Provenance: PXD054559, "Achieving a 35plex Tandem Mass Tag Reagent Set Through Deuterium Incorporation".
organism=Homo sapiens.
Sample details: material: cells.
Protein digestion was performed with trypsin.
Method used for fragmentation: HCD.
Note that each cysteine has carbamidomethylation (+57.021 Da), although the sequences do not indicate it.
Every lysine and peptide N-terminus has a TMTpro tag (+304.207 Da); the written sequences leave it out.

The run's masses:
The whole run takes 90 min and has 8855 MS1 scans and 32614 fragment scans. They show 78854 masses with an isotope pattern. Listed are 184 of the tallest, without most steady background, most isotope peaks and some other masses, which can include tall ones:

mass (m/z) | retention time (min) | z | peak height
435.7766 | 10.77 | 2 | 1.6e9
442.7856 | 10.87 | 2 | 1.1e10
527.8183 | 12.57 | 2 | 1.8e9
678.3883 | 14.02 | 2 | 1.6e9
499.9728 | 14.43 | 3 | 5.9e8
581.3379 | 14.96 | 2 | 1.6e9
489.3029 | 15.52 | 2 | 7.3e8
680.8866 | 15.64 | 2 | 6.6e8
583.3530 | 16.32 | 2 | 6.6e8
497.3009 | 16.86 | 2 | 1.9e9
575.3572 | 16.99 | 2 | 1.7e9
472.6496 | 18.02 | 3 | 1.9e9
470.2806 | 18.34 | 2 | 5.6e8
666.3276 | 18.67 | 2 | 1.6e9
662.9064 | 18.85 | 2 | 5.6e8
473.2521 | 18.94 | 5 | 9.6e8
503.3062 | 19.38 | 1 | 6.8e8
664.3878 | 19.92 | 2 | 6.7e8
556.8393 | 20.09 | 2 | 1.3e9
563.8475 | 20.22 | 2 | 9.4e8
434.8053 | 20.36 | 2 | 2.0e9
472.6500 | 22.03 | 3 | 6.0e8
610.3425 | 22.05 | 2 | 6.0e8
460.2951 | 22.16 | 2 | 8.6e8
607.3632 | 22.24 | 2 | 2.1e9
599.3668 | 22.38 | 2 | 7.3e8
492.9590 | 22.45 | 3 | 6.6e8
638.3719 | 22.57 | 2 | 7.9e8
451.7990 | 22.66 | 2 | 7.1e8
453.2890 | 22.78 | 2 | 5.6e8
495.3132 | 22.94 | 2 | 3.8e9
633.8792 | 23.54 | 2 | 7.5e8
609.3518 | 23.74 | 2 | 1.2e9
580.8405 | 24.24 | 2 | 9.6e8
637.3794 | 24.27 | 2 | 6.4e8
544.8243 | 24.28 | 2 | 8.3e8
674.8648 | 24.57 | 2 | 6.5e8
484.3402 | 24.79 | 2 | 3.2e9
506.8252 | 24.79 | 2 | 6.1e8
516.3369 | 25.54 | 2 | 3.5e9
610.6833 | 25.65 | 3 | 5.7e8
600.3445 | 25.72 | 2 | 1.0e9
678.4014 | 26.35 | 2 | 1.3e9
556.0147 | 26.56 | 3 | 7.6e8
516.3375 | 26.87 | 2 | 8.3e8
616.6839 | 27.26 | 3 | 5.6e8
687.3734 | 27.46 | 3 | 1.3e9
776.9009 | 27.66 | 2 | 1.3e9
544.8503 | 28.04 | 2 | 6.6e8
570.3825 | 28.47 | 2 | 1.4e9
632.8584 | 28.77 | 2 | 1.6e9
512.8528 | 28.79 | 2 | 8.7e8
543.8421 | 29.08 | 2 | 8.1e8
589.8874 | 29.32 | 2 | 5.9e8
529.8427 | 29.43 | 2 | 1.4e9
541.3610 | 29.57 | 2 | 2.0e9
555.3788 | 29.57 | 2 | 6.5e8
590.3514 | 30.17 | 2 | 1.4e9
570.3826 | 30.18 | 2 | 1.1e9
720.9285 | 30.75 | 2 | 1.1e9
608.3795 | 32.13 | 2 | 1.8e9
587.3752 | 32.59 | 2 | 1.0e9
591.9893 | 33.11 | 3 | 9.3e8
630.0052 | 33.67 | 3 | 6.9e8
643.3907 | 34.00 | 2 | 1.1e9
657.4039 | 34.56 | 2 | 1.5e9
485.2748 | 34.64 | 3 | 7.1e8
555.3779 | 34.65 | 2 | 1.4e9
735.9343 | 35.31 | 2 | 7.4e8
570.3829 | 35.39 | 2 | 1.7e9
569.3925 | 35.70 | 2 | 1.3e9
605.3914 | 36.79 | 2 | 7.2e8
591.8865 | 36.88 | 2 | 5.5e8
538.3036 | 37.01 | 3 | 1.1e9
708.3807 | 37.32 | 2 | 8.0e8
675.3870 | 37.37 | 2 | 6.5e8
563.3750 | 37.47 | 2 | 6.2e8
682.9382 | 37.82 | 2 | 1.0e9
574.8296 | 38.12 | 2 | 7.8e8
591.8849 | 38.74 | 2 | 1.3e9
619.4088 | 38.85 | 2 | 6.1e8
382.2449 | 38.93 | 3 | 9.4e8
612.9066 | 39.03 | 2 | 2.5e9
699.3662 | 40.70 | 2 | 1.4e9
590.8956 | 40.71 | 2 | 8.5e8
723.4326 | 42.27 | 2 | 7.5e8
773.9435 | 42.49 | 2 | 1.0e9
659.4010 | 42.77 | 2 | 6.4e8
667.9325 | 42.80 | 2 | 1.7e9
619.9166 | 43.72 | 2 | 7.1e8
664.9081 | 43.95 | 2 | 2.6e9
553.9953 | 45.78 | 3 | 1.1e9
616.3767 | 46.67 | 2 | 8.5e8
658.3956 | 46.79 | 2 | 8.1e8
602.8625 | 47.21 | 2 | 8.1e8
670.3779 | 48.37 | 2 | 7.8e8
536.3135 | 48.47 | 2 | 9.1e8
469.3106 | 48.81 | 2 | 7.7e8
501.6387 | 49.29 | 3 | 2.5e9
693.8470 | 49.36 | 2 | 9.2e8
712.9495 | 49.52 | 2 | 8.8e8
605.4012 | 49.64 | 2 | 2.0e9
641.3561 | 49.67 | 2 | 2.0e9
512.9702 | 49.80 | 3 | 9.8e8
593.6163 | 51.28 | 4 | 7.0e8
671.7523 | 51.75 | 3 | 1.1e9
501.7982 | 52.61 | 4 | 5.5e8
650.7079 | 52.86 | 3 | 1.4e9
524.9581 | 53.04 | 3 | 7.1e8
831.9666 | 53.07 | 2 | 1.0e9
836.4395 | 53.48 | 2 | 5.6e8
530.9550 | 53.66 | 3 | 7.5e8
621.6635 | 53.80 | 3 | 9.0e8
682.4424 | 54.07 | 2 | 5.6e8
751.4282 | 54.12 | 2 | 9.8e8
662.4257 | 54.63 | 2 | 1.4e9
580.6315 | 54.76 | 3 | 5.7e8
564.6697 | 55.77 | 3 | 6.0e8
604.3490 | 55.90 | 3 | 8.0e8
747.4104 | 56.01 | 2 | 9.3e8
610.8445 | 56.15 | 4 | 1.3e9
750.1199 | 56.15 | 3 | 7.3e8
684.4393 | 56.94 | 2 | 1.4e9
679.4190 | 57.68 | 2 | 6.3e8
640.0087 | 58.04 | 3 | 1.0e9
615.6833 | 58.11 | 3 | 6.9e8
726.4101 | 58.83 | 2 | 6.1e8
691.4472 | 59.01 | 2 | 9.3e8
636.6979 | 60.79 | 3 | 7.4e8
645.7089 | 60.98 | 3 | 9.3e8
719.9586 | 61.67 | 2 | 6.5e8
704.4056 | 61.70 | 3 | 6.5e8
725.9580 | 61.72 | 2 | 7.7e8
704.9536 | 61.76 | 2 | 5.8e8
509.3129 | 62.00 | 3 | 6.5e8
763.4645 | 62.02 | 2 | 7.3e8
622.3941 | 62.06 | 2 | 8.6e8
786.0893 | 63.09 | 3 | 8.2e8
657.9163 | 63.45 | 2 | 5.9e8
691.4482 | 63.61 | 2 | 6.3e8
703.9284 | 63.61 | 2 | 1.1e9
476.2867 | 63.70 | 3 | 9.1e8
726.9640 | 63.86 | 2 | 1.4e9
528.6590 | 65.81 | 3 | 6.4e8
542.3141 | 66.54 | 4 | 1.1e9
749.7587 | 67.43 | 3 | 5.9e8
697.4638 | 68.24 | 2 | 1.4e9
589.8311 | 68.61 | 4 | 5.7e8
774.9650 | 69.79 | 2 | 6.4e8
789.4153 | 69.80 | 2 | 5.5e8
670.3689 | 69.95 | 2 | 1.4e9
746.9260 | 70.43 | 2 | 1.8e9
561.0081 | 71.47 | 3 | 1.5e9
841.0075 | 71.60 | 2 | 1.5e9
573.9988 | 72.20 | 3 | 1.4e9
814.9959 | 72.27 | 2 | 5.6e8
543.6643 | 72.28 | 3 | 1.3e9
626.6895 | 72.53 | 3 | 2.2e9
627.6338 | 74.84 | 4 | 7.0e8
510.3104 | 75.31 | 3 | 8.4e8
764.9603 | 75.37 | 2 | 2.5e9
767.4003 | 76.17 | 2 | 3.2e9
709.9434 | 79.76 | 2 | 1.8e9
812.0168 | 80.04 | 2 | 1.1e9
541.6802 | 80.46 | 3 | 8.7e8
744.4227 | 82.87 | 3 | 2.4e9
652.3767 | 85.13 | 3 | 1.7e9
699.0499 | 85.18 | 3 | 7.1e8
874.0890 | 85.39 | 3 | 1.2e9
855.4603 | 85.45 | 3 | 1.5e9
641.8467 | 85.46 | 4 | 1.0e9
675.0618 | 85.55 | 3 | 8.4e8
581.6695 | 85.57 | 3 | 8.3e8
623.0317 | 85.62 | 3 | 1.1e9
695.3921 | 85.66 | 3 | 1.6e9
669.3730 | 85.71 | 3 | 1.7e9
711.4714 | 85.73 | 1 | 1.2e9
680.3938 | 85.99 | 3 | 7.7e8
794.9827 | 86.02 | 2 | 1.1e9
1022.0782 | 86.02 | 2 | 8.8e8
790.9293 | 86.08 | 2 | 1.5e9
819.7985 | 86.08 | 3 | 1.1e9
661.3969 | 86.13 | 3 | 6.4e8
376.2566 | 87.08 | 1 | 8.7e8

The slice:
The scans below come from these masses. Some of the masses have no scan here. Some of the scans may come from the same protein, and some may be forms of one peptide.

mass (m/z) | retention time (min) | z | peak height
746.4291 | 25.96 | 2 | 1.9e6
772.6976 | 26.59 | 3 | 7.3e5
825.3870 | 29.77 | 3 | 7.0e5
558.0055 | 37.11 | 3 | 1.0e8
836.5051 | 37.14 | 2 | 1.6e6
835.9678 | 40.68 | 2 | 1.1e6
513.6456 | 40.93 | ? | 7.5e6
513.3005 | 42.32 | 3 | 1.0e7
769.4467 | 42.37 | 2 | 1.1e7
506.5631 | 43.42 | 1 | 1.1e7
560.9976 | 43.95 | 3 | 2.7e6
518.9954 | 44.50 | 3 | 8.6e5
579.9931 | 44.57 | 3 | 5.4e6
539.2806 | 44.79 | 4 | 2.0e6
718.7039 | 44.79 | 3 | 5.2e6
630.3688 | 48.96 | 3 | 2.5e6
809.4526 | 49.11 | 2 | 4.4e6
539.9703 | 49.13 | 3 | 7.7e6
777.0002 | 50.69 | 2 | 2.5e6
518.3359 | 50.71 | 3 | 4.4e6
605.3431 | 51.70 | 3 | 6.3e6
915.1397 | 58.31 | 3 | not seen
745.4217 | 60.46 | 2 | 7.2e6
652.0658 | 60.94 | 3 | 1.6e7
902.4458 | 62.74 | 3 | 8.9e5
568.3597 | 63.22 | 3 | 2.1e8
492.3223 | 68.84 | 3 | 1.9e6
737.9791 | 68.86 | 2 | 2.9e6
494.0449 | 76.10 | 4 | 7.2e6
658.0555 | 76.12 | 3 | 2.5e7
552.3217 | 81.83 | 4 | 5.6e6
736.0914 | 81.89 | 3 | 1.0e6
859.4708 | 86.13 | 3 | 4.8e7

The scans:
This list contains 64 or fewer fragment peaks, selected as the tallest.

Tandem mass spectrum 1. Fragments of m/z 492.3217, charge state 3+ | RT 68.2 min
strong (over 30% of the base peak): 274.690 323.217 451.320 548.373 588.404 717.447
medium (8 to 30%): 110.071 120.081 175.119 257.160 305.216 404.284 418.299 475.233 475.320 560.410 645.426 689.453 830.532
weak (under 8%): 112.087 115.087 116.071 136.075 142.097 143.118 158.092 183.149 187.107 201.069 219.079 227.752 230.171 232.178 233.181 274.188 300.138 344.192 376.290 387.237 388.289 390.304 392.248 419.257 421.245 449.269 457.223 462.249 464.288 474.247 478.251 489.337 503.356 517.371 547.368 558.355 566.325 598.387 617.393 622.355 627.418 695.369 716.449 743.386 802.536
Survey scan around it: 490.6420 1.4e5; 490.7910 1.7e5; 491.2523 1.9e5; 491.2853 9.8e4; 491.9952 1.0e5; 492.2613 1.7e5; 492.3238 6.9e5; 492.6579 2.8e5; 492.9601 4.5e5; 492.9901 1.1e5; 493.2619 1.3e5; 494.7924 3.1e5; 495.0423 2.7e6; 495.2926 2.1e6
Candidate sequences: {"LGLEIPPK": 0.99}
Explained peaks:
b4	717.447
y2	548.373
y2(2+)	274.690
y3(2+)	323.217
y1	451.320
b3	588.404
b2	475.320
y3	645.426
a4	689.453
b1	418.299
a3	560.410
b5	830.532
tag ion	305.216
a1	390.304
a5	802.536
y3-18	627.418

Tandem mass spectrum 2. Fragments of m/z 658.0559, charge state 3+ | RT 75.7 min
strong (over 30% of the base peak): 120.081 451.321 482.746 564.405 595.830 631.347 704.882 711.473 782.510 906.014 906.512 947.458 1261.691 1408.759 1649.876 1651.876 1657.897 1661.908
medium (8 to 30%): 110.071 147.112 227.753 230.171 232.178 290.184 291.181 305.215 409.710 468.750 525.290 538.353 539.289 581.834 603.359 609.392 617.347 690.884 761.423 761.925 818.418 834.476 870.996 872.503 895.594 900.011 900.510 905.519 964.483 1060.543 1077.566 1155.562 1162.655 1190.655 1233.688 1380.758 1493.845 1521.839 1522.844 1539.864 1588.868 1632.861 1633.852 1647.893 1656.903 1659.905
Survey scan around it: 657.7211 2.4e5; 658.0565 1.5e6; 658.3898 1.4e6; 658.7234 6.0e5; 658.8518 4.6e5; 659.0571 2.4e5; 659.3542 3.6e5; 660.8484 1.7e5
Candidate sequences: {"MNREEILAFIK": 0.99}
Explained peaks:
y1	451.321
b8(2+)	631.347
b5(2+)	482.746
b5-17	947.458
b9(2+)	704.882
Imm-F	120.081
y3	711.473
b7(2+)	595.830
y2	564.405
y4	782.510
b9	1408.759
b8	1261.691
a9	1380.758
a10	1493.845
b6(2+)	539.289
b5	964.483
a8	1233.688
b6-17	1060.543
b7	1190.655
b10 isotope	1522.844
tag ion	305.215
b10	1521.839
y5	895.594
b10(2+) isotope	761.925
b6	1077.566
b4-17	818.418
a7	1162.655
b10(2+)	761.423
b4-17(2+)	409.710

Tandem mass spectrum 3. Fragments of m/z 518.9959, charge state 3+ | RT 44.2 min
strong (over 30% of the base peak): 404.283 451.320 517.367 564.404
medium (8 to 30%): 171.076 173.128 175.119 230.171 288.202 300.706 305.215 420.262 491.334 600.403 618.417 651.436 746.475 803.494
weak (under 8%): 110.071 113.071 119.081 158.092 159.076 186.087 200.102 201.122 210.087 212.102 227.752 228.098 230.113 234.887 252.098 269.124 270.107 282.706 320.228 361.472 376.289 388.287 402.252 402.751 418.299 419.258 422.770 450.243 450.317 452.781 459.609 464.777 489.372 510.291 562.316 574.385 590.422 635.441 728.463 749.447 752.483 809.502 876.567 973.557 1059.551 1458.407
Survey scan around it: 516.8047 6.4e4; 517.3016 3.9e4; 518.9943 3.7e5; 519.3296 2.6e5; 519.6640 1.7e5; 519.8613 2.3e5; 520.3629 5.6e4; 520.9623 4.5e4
Candidate sequences: {"VITQGTSLK": 0.99}
Explained peaks:
y1	451.320
b2	517.367
b1	404.283
y2	564.404
b3	618.417
y3	651.436
b3-18	600.403
tag ion	305.215
b4	746.475
internal-SL-28	173.128
b5	803.494
a1	376.289
y5	809.502
internal-TQ	230.113
b7-18	973.557
internal-QG	186.087
a2	489.372
y4	752.483
internal-GT	159.076
internal-TQ-18	212.102
internal-QG-28	158.092
a3	590.422
internal-SL	201.122
y2(2+)	282.706
b4-18	728.463

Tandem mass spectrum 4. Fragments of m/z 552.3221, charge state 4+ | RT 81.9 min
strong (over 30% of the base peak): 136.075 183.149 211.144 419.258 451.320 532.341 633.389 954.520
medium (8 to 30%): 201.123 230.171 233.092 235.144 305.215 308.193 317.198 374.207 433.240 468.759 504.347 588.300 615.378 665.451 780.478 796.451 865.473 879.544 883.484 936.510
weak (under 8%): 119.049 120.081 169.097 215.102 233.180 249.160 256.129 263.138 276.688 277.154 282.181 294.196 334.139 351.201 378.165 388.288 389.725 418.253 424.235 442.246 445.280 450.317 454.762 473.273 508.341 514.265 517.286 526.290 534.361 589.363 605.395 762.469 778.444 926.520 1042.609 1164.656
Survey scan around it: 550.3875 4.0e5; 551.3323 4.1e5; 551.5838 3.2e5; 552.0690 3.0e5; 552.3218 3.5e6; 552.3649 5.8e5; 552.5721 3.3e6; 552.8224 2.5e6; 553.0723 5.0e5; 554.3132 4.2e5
Candidate sequences: {"NLTYSAPLYVDITK": 0.99}
Explained peaks:
Imm-Y	136.075
y1	451.320
b2	532.341
b1	419.258
b3	633.389
internal-PL	211.144
b6	954.520
internal-PL-28	183.149
b3-18	615.378
y4	780.478
internal-PLY	374.207
b5-18	865.473
internal-PLYVD	588.300
b6-18	936.510
b5	883.484
tag ion	305.215
y3	665.451
a2	504.347
b4	796.451
internal-YV-28	235.144
y5	879.544
internal-YVD	378.165
y2-18	534.361
y2(2+)	276.688
b8	1164.656
y6	1042.609
internal-YV	263.138
internal-PLYV	473.273
internal-AP	169.097
b4-18	778.444
y4-18	762.469
internal-SAP	256.129
internal-LY	277.154
internal-APL	282.181
internal-LY-28	249.160
internal-VD	215.102
a3	605.395
a6	926.520

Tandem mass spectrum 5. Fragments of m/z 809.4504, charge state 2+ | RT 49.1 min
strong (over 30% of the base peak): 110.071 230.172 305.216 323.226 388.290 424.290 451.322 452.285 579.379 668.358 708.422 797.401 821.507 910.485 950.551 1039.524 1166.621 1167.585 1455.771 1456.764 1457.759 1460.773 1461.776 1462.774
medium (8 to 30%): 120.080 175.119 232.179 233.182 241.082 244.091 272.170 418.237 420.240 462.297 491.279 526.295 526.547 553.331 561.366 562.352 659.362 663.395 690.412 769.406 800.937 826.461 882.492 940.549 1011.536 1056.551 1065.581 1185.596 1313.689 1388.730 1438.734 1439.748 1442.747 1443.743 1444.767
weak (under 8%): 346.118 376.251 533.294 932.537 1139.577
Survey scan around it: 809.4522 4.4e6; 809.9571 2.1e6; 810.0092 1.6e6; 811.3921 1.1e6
Candidate sequences: {"FTDELEQK": 0.99}
Explained peaks:
b4	797.401
y1	451.322
b3	668.358
tag ion	305.216
b6	1039.524
b1	452.285
y2	579.379
b5	910.485
y3	708.422
b7	1167.585
y7	1166.621
y5	950.551
y4	821.507
a1	424.290
b2	553.331
a4	769.406
a5	882.492
y2-17	562.352
y6	1065.581
a6	1011.536
y3-18	690.412
parent-17(2+)	800.937
y2-18	561.366
Imm-F	120.080
y6(2+)	533.294
y5-18	932.537

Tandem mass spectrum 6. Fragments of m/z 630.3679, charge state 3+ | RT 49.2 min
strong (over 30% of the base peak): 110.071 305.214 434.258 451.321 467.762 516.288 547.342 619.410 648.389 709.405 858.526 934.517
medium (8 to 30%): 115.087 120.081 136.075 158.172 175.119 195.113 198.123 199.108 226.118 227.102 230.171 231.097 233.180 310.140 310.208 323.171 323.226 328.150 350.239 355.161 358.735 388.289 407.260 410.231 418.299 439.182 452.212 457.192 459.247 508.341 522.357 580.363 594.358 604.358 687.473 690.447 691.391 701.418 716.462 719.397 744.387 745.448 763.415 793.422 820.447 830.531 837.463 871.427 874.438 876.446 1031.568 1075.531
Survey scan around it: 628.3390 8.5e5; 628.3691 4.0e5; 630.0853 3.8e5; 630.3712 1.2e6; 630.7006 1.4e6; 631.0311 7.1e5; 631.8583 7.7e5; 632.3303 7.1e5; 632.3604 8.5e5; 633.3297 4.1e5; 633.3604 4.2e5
Candidate sequences: {"ELTPLPPQEEK": 0.99}
Explained peaks:
y6(2+)	516.288
b3	648.389
y1	451.321
b5	858.526
y5(2+)	467.762
b2	547.342
b1	434.258
y3	709.405
y5	934.517
tag ion	305.214
a5	830.531
y2	580.363
internal-PQ	226.118
y4	837.463
y3-18	691.391
y6	1031.568
internal-TP	199.108
b4	745.448
y4-18(2+)	410.231
internal-PPQ	323.171
internal-PPQE	452.212
internal-PP	195.113
y5-17(2+)	459.247
internal-PQE	355.161
internal-PQ-28	198.123

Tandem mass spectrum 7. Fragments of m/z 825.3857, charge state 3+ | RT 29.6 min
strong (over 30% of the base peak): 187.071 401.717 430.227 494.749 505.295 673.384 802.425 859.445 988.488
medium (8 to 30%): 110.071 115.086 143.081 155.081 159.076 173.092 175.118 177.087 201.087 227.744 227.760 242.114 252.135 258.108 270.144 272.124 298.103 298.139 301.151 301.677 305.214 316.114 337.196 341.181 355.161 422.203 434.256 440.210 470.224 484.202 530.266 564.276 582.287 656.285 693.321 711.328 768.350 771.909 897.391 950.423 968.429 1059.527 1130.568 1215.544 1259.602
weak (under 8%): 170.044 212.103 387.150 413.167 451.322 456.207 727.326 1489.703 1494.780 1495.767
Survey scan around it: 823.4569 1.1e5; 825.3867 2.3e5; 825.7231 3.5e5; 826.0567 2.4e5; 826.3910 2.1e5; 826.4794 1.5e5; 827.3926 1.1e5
Candidate sequences: {"EAPAEGEAAEPGSPTAAEGEAASA": 0.90}
Explained peaks:
b2	505.295
b4	673.384
b5	802.425
internal-EG	187.071
b6	859.445
b7	988.488
b1	434.256
y2	177.087
b8	1059.527
internal-AEG	258.108
b10	1259.602
internal-AE	201.087
b9	1130.568
internal-PAE	298.139
internal-EGE-18	298.103
internal-AA	143.081
y2-18	159.076
internal-PAEG	355.161
internal-PTAAE	470.224
internal-PG	155.081
internal-PAEGE	484.202
internal-EGE	316.114
internal-EAA	272.124
tag ion	305.214
internal-PGS	242.114
internal-PTAA	341.181
internal-AA-28	115.086
internal-PGSPT	440.210
internal-PTA	270.144
internal-PTA-18	252.135
y14	1215.544
internal-TA	173.092
y4-18	301.151
internal-AEGE	387.150

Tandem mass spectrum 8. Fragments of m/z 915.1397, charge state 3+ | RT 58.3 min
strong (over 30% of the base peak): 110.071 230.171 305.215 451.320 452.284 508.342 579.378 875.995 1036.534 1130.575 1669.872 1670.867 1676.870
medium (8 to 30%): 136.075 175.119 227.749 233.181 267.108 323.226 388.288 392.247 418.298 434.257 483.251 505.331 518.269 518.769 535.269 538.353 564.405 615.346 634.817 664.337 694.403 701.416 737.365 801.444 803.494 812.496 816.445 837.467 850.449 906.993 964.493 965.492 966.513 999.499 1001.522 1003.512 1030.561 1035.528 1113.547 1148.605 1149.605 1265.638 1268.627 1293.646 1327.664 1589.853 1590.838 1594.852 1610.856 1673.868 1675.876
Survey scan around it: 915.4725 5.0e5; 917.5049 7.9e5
Candidate sequences: {"DDTTLNALNTLHESGYDAGK": 0.99}
Explained peaks:
Imm-H	110.071
y1	451.320
y8	1130.575
y2	508.342
tag ion	305.215
y3	579.378
b7 isotope	1036.534
y7	1001.522
b7	1035.528
b4	737.365
Imm-Y	136.075
b2	535.269
b5	850.449
a1	392.247
y4	694.403
b6	964.493
y8-17	1113.547
b8	1148.605

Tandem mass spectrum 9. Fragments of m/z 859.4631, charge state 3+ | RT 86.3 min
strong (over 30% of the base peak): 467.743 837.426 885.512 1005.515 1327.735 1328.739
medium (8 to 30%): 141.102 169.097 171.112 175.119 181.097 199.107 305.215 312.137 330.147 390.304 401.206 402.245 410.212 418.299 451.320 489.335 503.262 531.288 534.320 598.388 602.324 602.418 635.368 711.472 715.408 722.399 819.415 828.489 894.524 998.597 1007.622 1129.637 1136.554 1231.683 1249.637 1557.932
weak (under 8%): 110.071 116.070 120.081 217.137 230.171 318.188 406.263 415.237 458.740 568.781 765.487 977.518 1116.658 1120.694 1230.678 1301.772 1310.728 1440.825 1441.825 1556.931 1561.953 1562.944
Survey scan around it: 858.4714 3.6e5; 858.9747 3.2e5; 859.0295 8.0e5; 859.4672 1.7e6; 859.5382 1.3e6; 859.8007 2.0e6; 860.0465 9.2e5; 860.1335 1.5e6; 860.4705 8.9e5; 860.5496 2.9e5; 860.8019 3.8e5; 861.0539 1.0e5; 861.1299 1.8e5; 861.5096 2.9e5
Candidate sequences: {"TQTSDPAMLPTMIGLLAEAGVR": 0.99}
Explained peaks:
b5	837.426
y13 isotope	1328.739
y13	1327.735
y9	885.512
b7	1005.515
b8	1136.554
y10	998.597
internal-PA	169.097
y6	602.324
internal-PT-18	181.097
y1	175.119
internal-PT	199.107
y7	715.408
b9	1249.637
y4	402.245
b2	534.320
internal-PTM	330.147
y11	1129.637
internal-IG	171.112
internal-PTM-18	312.137
b4	722.399
tag ion	305.215
internal-PA-28	141.102
y8	828.489
b3	635.368
b5-18	819.415
y5	531.288
y12 isotope	1231.683
y12	1230.678
a7	977.518
y14 isotope	1441.825
b1	406.263
internal-MIGL	415.237
y14	1440.825

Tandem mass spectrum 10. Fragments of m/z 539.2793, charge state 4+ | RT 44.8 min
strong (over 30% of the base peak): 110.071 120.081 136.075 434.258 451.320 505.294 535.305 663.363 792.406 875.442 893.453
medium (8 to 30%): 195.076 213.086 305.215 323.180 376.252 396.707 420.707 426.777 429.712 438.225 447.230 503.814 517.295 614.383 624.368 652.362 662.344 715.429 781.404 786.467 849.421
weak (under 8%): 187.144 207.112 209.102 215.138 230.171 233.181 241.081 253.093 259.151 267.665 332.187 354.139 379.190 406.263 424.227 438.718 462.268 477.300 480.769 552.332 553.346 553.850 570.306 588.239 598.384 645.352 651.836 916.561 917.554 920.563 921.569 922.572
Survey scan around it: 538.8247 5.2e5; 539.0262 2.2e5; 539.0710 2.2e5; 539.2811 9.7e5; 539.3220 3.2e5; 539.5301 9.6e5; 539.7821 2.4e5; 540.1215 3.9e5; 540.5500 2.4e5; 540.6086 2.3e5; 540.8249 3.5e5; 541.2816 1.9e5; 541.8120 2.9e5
Candidate sequences: {"EAFEAYTDHATYK": 0.99}
Explained peaks:
Imm-F	120.081
b1	434.258
b2	505.294
Imm-Y	136.075
Imm-H	110.071
y1	451.320
b3	652.362
y3	715.429
y4	786.467
y2	614.383
b4	781.404
tag ion	305.215
a3	624.368
a2	477.300
internal-TDH	354.139
y5(2+)	462.268
internal-HA	209.102
y8(2+)	651.836
a1	406.263
internal-DH	253.093
y7(2+)	570.306

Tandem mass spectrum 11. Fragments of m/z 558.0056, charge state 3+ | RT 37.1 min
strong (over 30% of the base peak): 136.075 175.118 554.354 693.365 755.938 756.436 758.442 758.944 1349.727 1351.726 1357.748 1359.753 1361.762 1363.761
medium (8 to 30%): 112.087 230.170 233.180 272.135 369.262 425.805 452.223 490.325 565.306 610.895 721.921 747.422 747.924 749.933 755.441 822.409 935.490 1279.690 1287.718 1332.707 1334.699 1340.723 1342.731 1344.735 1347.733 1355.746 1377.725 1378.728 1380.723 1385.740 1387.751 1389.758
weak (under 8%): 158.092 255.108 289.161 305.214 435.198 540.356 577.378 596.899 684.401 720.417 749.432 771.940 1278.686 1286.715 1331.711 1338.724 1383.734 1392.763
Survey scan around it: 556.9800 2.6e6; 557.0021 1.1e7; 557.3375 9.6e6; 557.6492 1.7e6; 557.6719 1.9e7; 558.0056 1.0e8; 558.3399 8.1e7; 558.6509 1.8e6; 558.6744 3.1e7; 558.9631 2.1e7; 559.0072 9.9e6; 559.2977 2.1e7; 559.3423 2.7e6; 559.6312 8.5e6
Candidate sequences: {"KLEQLYNR": 0.99}
Explained peaks:
y1	175.118
b4(2+)	554.354
y5	693.365
Imm-Y	136.075
b3(2+)	490.325
b5(2+)	610.895
y7	935.490
y2-17	272.135
y6	822.409
Imm-R-17	112.087
y3	452.223
b2(2+)	425.805
b1(2+)	369.262
y4	565.306
y1-17	158.092
y2	289.161
tag ion	305.214
y3-17	435.198

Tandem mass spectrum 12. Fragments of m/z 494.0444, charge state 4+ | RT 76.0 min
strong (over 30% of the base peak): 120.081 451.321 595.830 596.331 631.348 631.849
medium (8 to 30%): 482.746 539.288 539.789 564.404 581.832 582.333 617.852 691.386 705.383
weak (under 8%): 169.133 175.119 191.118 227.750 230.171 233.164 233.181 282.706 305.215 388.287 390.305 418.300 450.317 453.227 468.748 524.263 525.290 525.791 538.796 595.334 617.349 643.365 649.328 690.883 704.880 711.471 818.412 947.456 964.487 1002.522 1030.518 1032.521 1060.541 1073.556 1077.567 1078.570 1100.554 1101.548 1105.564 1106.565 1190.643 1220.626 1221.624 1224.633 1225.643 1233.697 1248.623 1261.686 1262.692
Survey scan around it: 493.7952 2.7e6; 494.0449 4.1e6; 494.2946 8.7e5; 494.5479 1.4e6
Candidate sequences: {"MNREEILAFIK at M+1": 0.99}
Explained peaks:
Imm-F	120.081
y1	451.321
b8(2+) isotope	631.849
b7(2+) isotope	596.331
b8(2+)	631.348
b7(2+)	595.830
b5(2+)	482.746
b6(2+) isotope	539.789
b6(2+)	539.288
y2	564.404
b9(2+) isotope	705.383
tag ion	305.215
b8 isotope	1262.692
b6 isotope	1078.570
b6	1077.567
b9(2+)	704.880
b5-17	947.456
b8	1261.686
b7	1190.643
y3	711.471
a8	1233.697
b5	964.487
y2(2+)	282.706
b6-17	1060.541
b4-17	818.412

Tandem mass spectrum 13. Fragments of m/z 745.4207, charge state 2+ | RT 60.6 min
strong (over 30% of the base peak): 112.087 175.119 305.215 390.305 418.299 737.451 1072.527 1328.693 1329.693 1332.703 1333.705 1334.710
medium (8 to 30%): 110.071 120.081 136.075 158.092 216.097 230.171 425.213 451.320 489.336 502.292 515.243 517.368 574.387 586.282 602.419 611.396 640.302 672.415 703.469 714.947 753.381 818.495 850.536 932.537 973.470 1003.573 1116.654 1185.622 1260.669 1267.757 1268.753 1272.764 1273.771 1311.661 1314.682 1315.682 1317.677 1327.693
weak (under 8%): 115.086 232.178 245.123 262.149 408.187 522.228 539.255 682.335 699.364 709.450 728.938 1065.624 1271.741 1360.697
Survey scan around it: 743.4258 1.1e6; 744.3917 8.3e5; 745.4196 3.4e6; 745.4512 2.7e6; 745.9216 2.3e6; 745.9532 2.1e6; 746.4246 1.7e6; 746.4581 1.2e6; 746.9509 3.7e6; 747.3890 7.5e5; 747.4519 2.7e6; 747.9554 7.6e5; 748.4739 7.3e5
Candidate sequences: {"LVGYITNYSR": 0.99}
Explained peaks:
b1	418.299
Imm-R-17	112.087
y1	175.119
b4	737.451
tag ion	305.215
a1	390.305
y9	1072.527
Imm-Y	136.075
y8	973.470
b3	574.387
b2	517.368
b5	850.536
y5	640.302
y1-17	158.092
y6	753.381
y3	425.213
y4-17	522.228
y3-17	408.187
b7	1065.624
y4	539.255
y2-17	245.123
y2	262.149
a4	709.450

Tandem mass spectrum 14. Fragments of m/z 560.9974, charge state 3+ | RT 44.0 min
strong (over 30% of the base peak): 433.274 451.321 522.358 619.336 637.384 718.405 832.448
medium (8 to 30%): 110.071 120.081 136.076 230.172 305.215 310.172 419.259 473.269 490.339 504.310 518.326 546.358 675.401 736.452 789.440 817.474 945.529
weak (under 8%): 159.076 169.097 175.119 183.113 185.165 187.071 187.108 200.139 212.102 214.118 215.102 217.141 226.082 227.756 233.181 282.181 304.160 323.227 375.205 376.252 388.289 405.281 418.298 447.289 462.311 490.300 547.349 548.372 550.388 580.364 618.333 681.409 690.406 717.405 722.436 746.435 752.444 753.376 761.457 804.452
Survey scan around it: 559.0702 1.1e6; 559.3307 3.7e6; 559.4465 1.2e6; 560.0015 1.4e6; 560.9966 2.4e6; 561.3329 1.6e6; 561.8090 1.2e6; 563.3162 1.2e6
Candidate sequences: {"QADVNLVN(+0.98)AK": 0.99}
Explained peaks:
b3	619.336
b5	832.448
y3	637.384
b4	718.405
y1	451.321
y2	522.358
b1	433.274
tag ion	305.215
y4	736.452
b2	504.310
b6	945.529
a5	804.452
a4	690.406
internal-VN	214.118
internal-AD	187.071
internal-DV	215.102
a1	405.281
internal-DV-28	187.108
internal-AD-28	159.076

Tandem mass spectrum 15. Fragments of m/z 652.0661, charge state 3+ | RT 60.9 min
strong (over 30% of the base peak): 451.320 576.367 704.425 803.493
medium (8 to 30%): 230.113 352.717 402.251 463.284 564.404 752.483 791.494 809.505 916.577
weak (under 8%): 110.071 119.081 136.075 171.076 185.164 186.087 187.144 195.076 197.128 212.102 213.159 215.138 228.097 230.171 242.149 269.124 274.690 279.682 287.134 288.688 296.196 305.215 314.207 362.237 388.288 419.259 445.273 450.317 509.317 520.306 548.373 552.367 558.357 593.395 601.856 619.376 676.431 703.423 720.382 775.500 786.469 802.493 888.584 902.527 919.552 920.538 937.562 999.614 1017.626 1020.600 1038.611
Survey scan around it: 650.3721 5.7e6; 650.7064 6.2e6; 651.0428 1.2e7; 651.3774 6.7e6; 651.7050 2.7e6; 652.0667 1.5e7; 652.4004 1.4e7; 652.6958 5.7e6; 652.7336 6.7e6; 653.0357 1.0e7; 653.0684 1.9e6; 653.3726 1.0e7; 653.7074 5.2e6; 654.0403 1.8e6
Against scan 3, the neutral mass is about 399.21 Da heavier. Recurring here: scan 3's y1, y2, y4 and y5. Moved by the same mass: that scan's b1 to 803.493 (b5 here), b2 to 916.577 (b6 here), b3 to 1017.626 (b7 here).
Candidate sequences: {"GTIQVITQGTSLK": 0.99}
Explained peaks:
b4	704.425
b5	803.493
y1	451.320
b3	576.367
b2	463.284
y5	809.505
y2	564.404
b6	916.577
y4	752.483
internal-TQ	230.113
y5-18	791.494
a5	775.500
a4	676.431
y7	1038.611
internal-TI	215.138
a3	548.373
tag ion	305.215
internal-TQG	287.134
b7	1017.626
y6-17	920.538
b2-18	445.273
y7-18	1020.600
y6	937.562
b7-18	999.614
internal-VIT-18	296.196
internal-TI-18	197.128
b1	362.237
internal-QG	186.087
internal-VI-28	185.164
b5-17	786.469
internal-TQG-18	269.124
y6-18	919.552
b3-18	558.357
internal-VI	213.159
internal-TQ-18	212.102
internal-IQ	242.149
internal-TI-28	187.144
internal-VIT	314.207
a6	888.584

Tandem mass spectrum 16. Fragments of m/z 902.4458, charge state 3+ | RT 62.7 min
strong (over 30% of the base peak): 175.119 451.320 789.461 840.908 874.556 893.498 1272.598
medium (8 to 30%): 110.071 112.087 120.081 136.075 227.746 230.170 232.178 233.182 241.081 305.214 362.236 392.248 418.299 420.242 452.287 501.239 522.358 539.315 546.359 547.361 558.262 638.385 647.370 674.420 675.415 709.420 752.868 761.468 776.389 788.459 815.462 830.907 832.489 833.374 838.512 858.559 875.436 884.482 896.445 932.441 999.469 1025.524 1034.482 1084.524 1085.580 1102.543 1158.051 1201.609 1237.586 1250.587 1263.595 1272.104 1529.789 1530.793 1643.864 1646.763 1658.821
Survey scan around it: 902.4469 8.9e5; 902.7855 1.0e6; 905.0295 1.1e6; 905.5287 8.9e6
Candidate sequences: {"SFVASNDEGVATVGLVSSTGPGGDR with a sodium ion in place of a proton (+21.982 Da) (unlocalised)": 0.90}
Explained peaks:
y1	175.119
y18(2+)	840.908
tag ion	305.214
y12	1102.543
parent-18(3+)	896.445
Imm-F	120.081
b3	638.385
b1	392.248
b7	1025.524
y6	558.262
y22(2+)	1034.482
b4	709.420
y10	932.441
b2	539.315
y17 isotope	1530.793
y9	833.374
y12-18	1084.524
y17	1529.789
Imm-R-17	112.087
y13	1201.609
y5	501.239

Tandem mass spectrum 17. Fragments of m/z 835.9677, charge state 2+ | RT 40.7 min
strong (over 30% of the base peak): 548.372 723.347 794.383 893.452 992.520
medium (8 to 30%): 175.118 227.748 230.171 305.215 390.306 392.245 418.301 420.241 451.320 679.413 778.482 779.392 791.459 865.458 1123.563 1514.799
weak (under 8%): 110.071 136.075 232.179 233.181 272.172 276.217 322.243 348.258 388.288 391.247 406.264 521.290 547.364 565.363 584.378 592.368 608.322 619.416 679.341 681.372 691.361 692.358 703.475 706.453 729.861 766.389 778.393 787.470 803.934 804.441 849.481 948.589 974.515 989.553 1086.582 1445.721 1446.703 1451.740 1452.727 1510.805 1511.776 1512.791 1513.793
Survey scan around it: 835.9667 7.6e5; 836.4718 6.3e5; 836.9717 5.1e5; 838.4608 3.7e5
Candidate sequences: {"DTSDAVVMPK": 0.99}
Explained peaks:
y2	548.372
b6	893.452
b7	992.520
b4	723.347
b5	794.383
tag ion	305.215
y1	451.320
y3	679.413
b1	420.241
b8	1123.563
a1	392.245
a6	865.458
y4	778.482
b2	521.290
a5	766.389
b3	608.322
b7-18	974.515
y6	948.589

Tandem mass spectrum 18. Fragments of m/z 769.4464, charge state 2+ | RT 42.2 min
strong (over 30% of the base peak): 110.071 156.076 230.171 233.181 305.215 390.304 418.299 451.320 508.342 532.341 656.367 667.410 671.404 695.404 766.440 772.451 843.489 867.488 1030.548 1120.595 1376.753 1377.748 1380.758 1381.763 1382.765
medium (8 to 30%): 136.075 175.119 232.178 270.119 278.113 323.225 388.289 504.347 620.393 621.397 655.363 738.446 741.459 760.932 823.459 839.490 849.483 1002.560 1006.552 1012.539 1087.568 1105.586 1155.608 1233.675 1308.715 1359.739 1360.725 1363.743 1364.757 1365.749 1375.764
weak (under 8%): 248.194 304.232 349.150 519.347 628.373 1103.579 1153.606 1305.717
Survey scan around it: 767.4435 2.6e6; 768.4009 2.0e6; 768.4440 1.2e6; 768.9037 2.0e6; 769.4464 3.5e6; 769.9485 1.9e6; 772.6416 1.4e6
Candidate sequences: {"LNYATYGK": 0.99}
Explained peaks:
b1	418.299
b2	532.341
b4	766.440
b3	695.404
tag ion	305.215
y2	508.342
y4	772.451
y3	671.404
b5	867.488
y5	843.489
a1	390.304
a3	667.410
y1	451.320
y7	1120.595
b6	1030.548
y6	1006.552
b5-18	849.483
Imm-Y	136.075
a6	1002.560
b6-18	1012.539
b7	1087.568
a4	738.446
a2	504.347
parent-17(2+)	760.932
a5	839.490
internal-NY	278.113
internal-NYA	349.150

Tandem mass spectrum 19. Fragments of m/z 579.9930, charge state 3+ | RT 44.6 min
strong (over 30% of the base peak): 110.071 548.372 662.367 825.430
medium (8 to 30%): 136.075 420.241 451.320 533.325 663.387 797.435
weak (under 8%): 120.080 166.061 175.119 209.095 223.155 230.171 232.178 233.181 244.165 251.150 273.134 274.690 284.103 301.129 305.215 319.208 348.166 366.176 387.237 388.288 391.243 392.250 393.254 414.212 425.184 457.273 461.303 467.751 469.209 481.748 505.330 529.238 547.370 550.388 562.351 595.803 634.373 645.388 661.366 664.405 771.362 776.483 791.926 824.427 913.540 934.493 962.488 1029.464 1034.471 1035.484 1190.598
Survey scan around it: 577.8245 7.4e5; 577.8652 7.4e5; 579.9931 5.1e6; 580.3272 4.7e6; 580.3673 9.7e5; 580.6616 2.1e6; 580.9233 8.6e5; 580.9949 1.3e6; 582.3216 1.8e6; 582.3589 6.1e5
Candidate sequences: {"DLEYHLDPK": 0.99}
Explained peaks:
Imm-H	110.071
y2	548.372
b4	825.430
b3	662.367
Imm-Y	136.075
y1	451.320
a4	797.435
b1	420.241
b2	533.325
b5(2+)	481.748
b7(2+)	595.803
a3	634.373
tag ion	305.215
internal-HLD	366.176
internal-YH	301.129
y4	776.483
b5	962.488
internal-HL	251.150
b7	1190.598
internal-YH-28	273.134
internal-HL-28	223.155
internal-YHLD	529.238
y2(2+)	274.690
a5	934.493
a1	392.250
y3-18	645.388
internal-YHL	414.212
a2	505.330
y5(2+)	457.273
y5	913.540

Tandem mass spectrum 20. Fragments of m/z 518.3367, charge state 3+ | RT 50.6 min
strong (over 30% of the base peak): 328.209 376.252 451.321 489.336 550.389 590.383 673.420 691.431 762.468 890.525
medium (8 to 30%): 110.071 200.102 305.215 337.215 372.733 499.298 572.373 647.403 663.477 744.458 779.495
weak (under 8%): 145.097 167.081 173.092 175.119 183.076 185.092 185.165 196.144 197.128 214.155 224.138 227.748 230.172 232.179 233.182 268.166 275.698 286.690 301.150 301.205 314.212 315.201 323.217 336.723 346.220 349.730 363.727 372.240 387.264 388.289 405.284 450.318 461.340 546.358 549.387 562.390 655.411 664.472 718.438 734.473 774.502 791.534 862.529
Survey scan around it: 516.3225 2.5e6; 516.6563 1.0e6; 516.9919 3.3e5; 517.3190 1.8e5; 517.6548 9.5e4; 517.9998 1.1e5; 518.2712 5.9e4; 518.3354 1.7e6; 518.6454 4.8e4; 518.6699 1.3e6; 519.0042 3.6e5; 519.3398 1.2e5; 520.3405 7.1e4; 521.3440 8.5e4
Candidate sequences: {"ALTTAQIVK": 0.99}
Explained peaks:
y2	550.389
y1	451.321
b4-18	673.420
b4	691.431
b2	489.336
b6	890.525
b5	762.468
b1	376.252
b3	590.383
b3-18	572.373
y3	663.477
internal-AQ	200.102
b5-18	744.458
tag ion	305.215
y4-17	774.502
internal-TA	173.092
internal-TA-28	145.097
a6	862.529
a5	734.473
y4	791.534
internal-TAQ	301.150
y2(2+)	275.698
a3	562.390
a2	461.340

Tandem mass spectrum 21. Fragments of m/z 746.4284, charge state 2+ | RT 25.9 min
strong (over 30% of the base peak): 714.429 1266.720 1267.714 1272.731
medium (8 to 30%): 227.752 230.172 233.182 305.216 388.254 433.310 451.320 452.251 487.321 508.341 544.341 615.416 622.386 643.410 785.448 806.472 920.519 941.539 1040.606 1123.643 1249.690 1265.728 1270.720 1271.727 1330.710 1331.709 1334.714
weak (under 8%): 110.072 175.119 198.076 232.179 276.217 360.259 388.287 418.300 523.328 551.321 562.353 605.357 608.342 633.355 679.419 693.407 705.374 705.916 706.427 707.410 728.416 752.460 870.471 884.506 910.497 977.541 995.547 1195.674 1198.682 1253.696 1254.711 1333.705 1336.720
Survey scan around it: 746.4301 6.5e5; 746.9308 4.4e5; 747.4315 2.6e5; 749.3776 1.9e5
Candidate sequences: {"M(+15.99)VGVYNGK": 0.99}
Explained peaks:
parent-64(2+)	714.429
y4	785.448
y2	508.341
y6	941.539
y1-18	433.310
b4-64	643.410
y3	622.386
b3-64	544.341
y1	451.320
b5-64	806.472
y7	1040.606
b1	452.251
tag ion	305.216
b6-64	920.519
b2-64	487.321
b4	707.410
b3	608.342
b2	551.321
a2	523.328
b5	870.471
b7-64	977.541
y3-17	605.357

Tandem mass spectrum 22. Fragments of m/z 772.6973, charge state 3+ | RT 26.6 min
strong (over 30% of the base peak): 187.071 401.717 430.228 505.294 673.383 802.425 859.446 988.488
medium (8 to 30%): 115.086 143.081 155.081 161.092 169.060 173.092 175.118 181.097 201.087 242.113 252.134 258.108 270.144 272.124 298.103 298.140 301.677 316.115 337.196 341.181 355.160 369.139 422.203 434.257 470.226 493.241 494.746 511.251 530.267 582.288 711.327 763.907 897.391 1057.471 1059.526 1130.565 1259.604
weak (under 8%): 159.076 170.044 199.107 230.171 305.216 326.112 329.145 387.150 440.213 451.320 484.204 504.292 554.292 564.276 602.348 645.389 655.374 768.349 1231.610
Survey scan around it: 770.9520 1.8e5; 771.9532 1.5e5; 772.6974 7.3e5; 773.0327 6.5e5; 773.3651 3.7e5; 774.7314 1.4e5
Compared with scan 7, the neutral mass is about 158.07 Da lighter. The peaks in common include that scan's b2, b4, b5, b6, b7, b8, b9 and b10. Moved by the same mass: that scan's y14 to 1057.471 (y12 here).
Candidate sequences: {"EAPAEGEAAEPGSPTAAEGEAA": 0.99}
Explained peaks:
b2	505.294
b4	673.383
b5	802.425
internal-EG	187.071
b6	859.446
b7	988.488
b1	434.257
internal-AE	201.087
b10	1259.604
y2	161.092
internal-AEG	258.108
b8	1059.526
internal-PGS	242.113
internal-EGE-18	298.103
internal-PTAA	341.181
internal-PAE	298.140
b9	1130.565
y2-18	143.081
internal-PTA	270.144
internal-EGE	316.115
internal-PGSPTA	511.251
internal-PTA-18	252.134
internal-PG	155.081
internal-PAEG	355.160
internal-PTAAE	470.226
y12	1057.471
y3-18	272.124
internal-TA	173.092
internal-PT-18	181.097
internal-EG-18	169.060
internal-PAEGE	484.204
internal-EG-28	159.076
internal-AEGE	387.150
y4-18	329.145
tag ion	305.216
a4	645.389
b3	602.348
b4-18	655.374
internal-PGSPT	440.213
internal-PT	199.107
a10	1231.610

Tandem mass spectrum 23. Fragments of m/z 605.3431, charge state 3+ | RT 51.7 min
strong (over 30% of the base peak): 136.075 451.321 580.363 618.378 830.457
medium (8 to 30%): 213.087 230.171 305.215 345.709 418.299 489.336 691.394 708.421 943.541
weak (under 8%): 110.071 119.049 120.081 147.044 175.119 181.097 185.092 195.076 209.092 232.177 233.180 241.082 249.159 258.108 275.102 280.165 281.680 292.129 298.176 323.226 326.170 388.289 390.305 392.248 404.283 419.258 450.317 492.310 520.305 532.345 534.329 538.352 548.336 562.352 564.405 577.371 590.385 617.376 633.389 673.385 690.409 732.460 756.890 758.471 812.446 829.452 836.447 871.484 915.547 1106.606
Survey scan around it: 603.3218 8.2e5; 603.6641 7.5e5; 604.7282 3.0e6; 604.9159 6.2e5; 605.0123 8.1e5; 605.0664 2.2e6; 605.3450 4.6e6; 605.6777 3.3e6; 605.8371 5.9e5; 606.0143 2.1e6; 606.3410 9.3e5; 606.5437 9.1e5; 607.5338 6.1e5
Candidate sequences: {"LAEPDIYQEK": 0.99}
Explained peaks:
b5	830.457
Imm-Y	136.075
b3	618.378
y1	451.321
y2	580.363
internal-PD	213.087
b2	489.336
b1	418.299
y3-17	691.394
b6	943.541
y3	708.421
tag ion	305.215
y3-18(2+)	345.709
y4	871.484
a3	590.385
y2-18	562.352
internal-YQ	292.129
a6	915.547
a1	390.305
y3-18	690.409
b5-18	812.446
internal-PDI	326.170
internal-PD-28	185.092
b7	1106.606
internal-QE	258.108
y2-18(2+)	281.680

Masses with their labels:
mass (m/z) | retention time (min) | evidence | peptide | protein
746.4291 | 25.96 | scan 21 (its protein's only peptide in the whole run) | M(+15.99)VGVYNGK | RPS15 (rests on one peptide)
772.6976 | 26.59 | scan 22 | EAPAEGEAAEPGSPTAAEGEAA | MARCKS
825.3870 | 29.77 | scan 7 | EAPAEGEAAEPGSPTAAEGEAASA | MARCKS
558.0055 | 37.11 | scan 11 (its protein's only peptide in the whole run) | KLEQLYNR | DCUN1D1 (rests on one peptide)
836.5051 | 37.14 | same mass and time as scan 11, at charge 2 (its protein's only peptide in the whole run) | KLEQLYNR | DCUN1D1 (rests on one peptide)
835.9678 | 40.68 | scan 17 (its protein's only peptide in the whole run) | DTSDAVVMPK | DYNC2I1 (rests on one peptide)
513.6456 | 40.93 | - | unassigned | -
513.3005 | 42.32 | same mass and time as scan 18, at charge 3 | LNYATYGK | TRNAU1AP
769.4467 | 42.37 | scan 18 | LNYATYGK | TRNAU1AP
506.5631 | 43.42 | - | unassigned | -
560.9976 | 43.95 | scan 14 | QADVNLVN(+0.98)AK | PHGDH
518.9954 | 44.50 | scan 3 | VITQGTSLK | PHGDH
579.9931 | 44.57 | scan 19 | DLEYHLDPK | MYO5A
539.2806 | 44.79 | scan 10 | EAFEAYTDHATYK | PLXNB2
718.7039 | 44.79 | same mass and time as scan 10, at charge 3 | EAFEAYTDHATYK | PLXNB2
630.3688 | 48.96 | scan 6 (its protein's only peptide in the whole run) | ELTPLPPQEEK | GIGYF1 (rests on one peptide)
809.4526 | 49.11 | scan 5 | FTDELEQK | TRNAU1AP
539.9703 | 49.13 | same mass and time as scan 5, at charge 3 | FTDELEQK | TRNAU1AP
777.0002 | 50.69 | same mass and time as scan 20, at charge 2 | ALTTAQIVK | MYO5A
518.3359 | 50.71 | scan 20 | ALTTAQIVK | MYO5A
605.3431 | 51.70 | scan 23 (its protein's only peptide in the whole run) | LAEPDIYQEK | USP54 (rests on one peptide)
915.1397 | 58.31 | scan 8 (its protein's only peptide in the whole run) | DDTTLNALNTLHESGYDAGK | RERE (rests on one peptide)
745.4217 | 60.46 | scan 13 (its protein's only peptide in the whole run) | LVGYITNYSR | CHAC2 (rests on one peptide)
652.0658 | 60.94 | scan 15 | GTIQVITQGTSLK | PHGDH
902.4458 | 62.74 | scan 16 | SFVASNDEGVATVGLVSSTGPGGDR with a sodium ion in place of a proton (+21.982 Da) (unlocalised) | PLXNB2
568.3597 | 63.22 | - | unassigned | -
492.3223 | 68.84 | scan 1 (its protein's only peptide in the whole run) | LGLEIPPK | PISD (rests on one peptide)
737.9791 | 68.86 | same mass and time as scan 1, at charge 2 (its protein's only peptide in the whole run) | LGLEIPPK | PISD (rests on one peptide)
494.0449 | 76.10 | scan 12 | MNREEILAFIK at M+1 | RABGGTB
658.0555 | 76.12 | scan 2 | MNREEILAFIK | RABGGTB
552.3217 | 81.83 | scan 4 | NLTYSAPLYVDITK | POLR2B
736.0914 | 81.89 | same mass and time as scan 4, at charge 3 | NLTYSAPLYVDITK | POLR2B
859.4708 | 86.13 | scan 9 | TQTSDPAMLPTMIGLLAEAGVR | PHGDH

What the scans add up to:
- Scans 3, 9, 14 and 15: 4 peptides of D-3-phosphoglycerate dehydrogenase (PHGDH, O43175). These scans cover residues 352-364, 385-394 and 470-491 of its 533 residues.
- Scans 5 and 18: 2 peptides of tRNA selenocysteine 1-associated protein 1 (TRNAU1AP, Q9NX07). These scans cover residues 81-88 and 144-151 of its 287 residues.
- Scans 7 and 22: 2 peptides of Myristoylated alanine-rich C-kinase substrate (MARCKS, P29966). These scans cover residues 106-129 of its 332 residues.
- Scans 10 and 16: 2 peptides of Plexin-B2 (PLXNB2, O15031). These scans cover residues 142-166 and 195-207 of its 1838 residues.
- Scans 19 and 20: 2 peptides of Unconventional myosin-Va (MYO5A, Q9Y4I1). These scans cover residues 47-55 and 1773-1781 of its 1855 residues.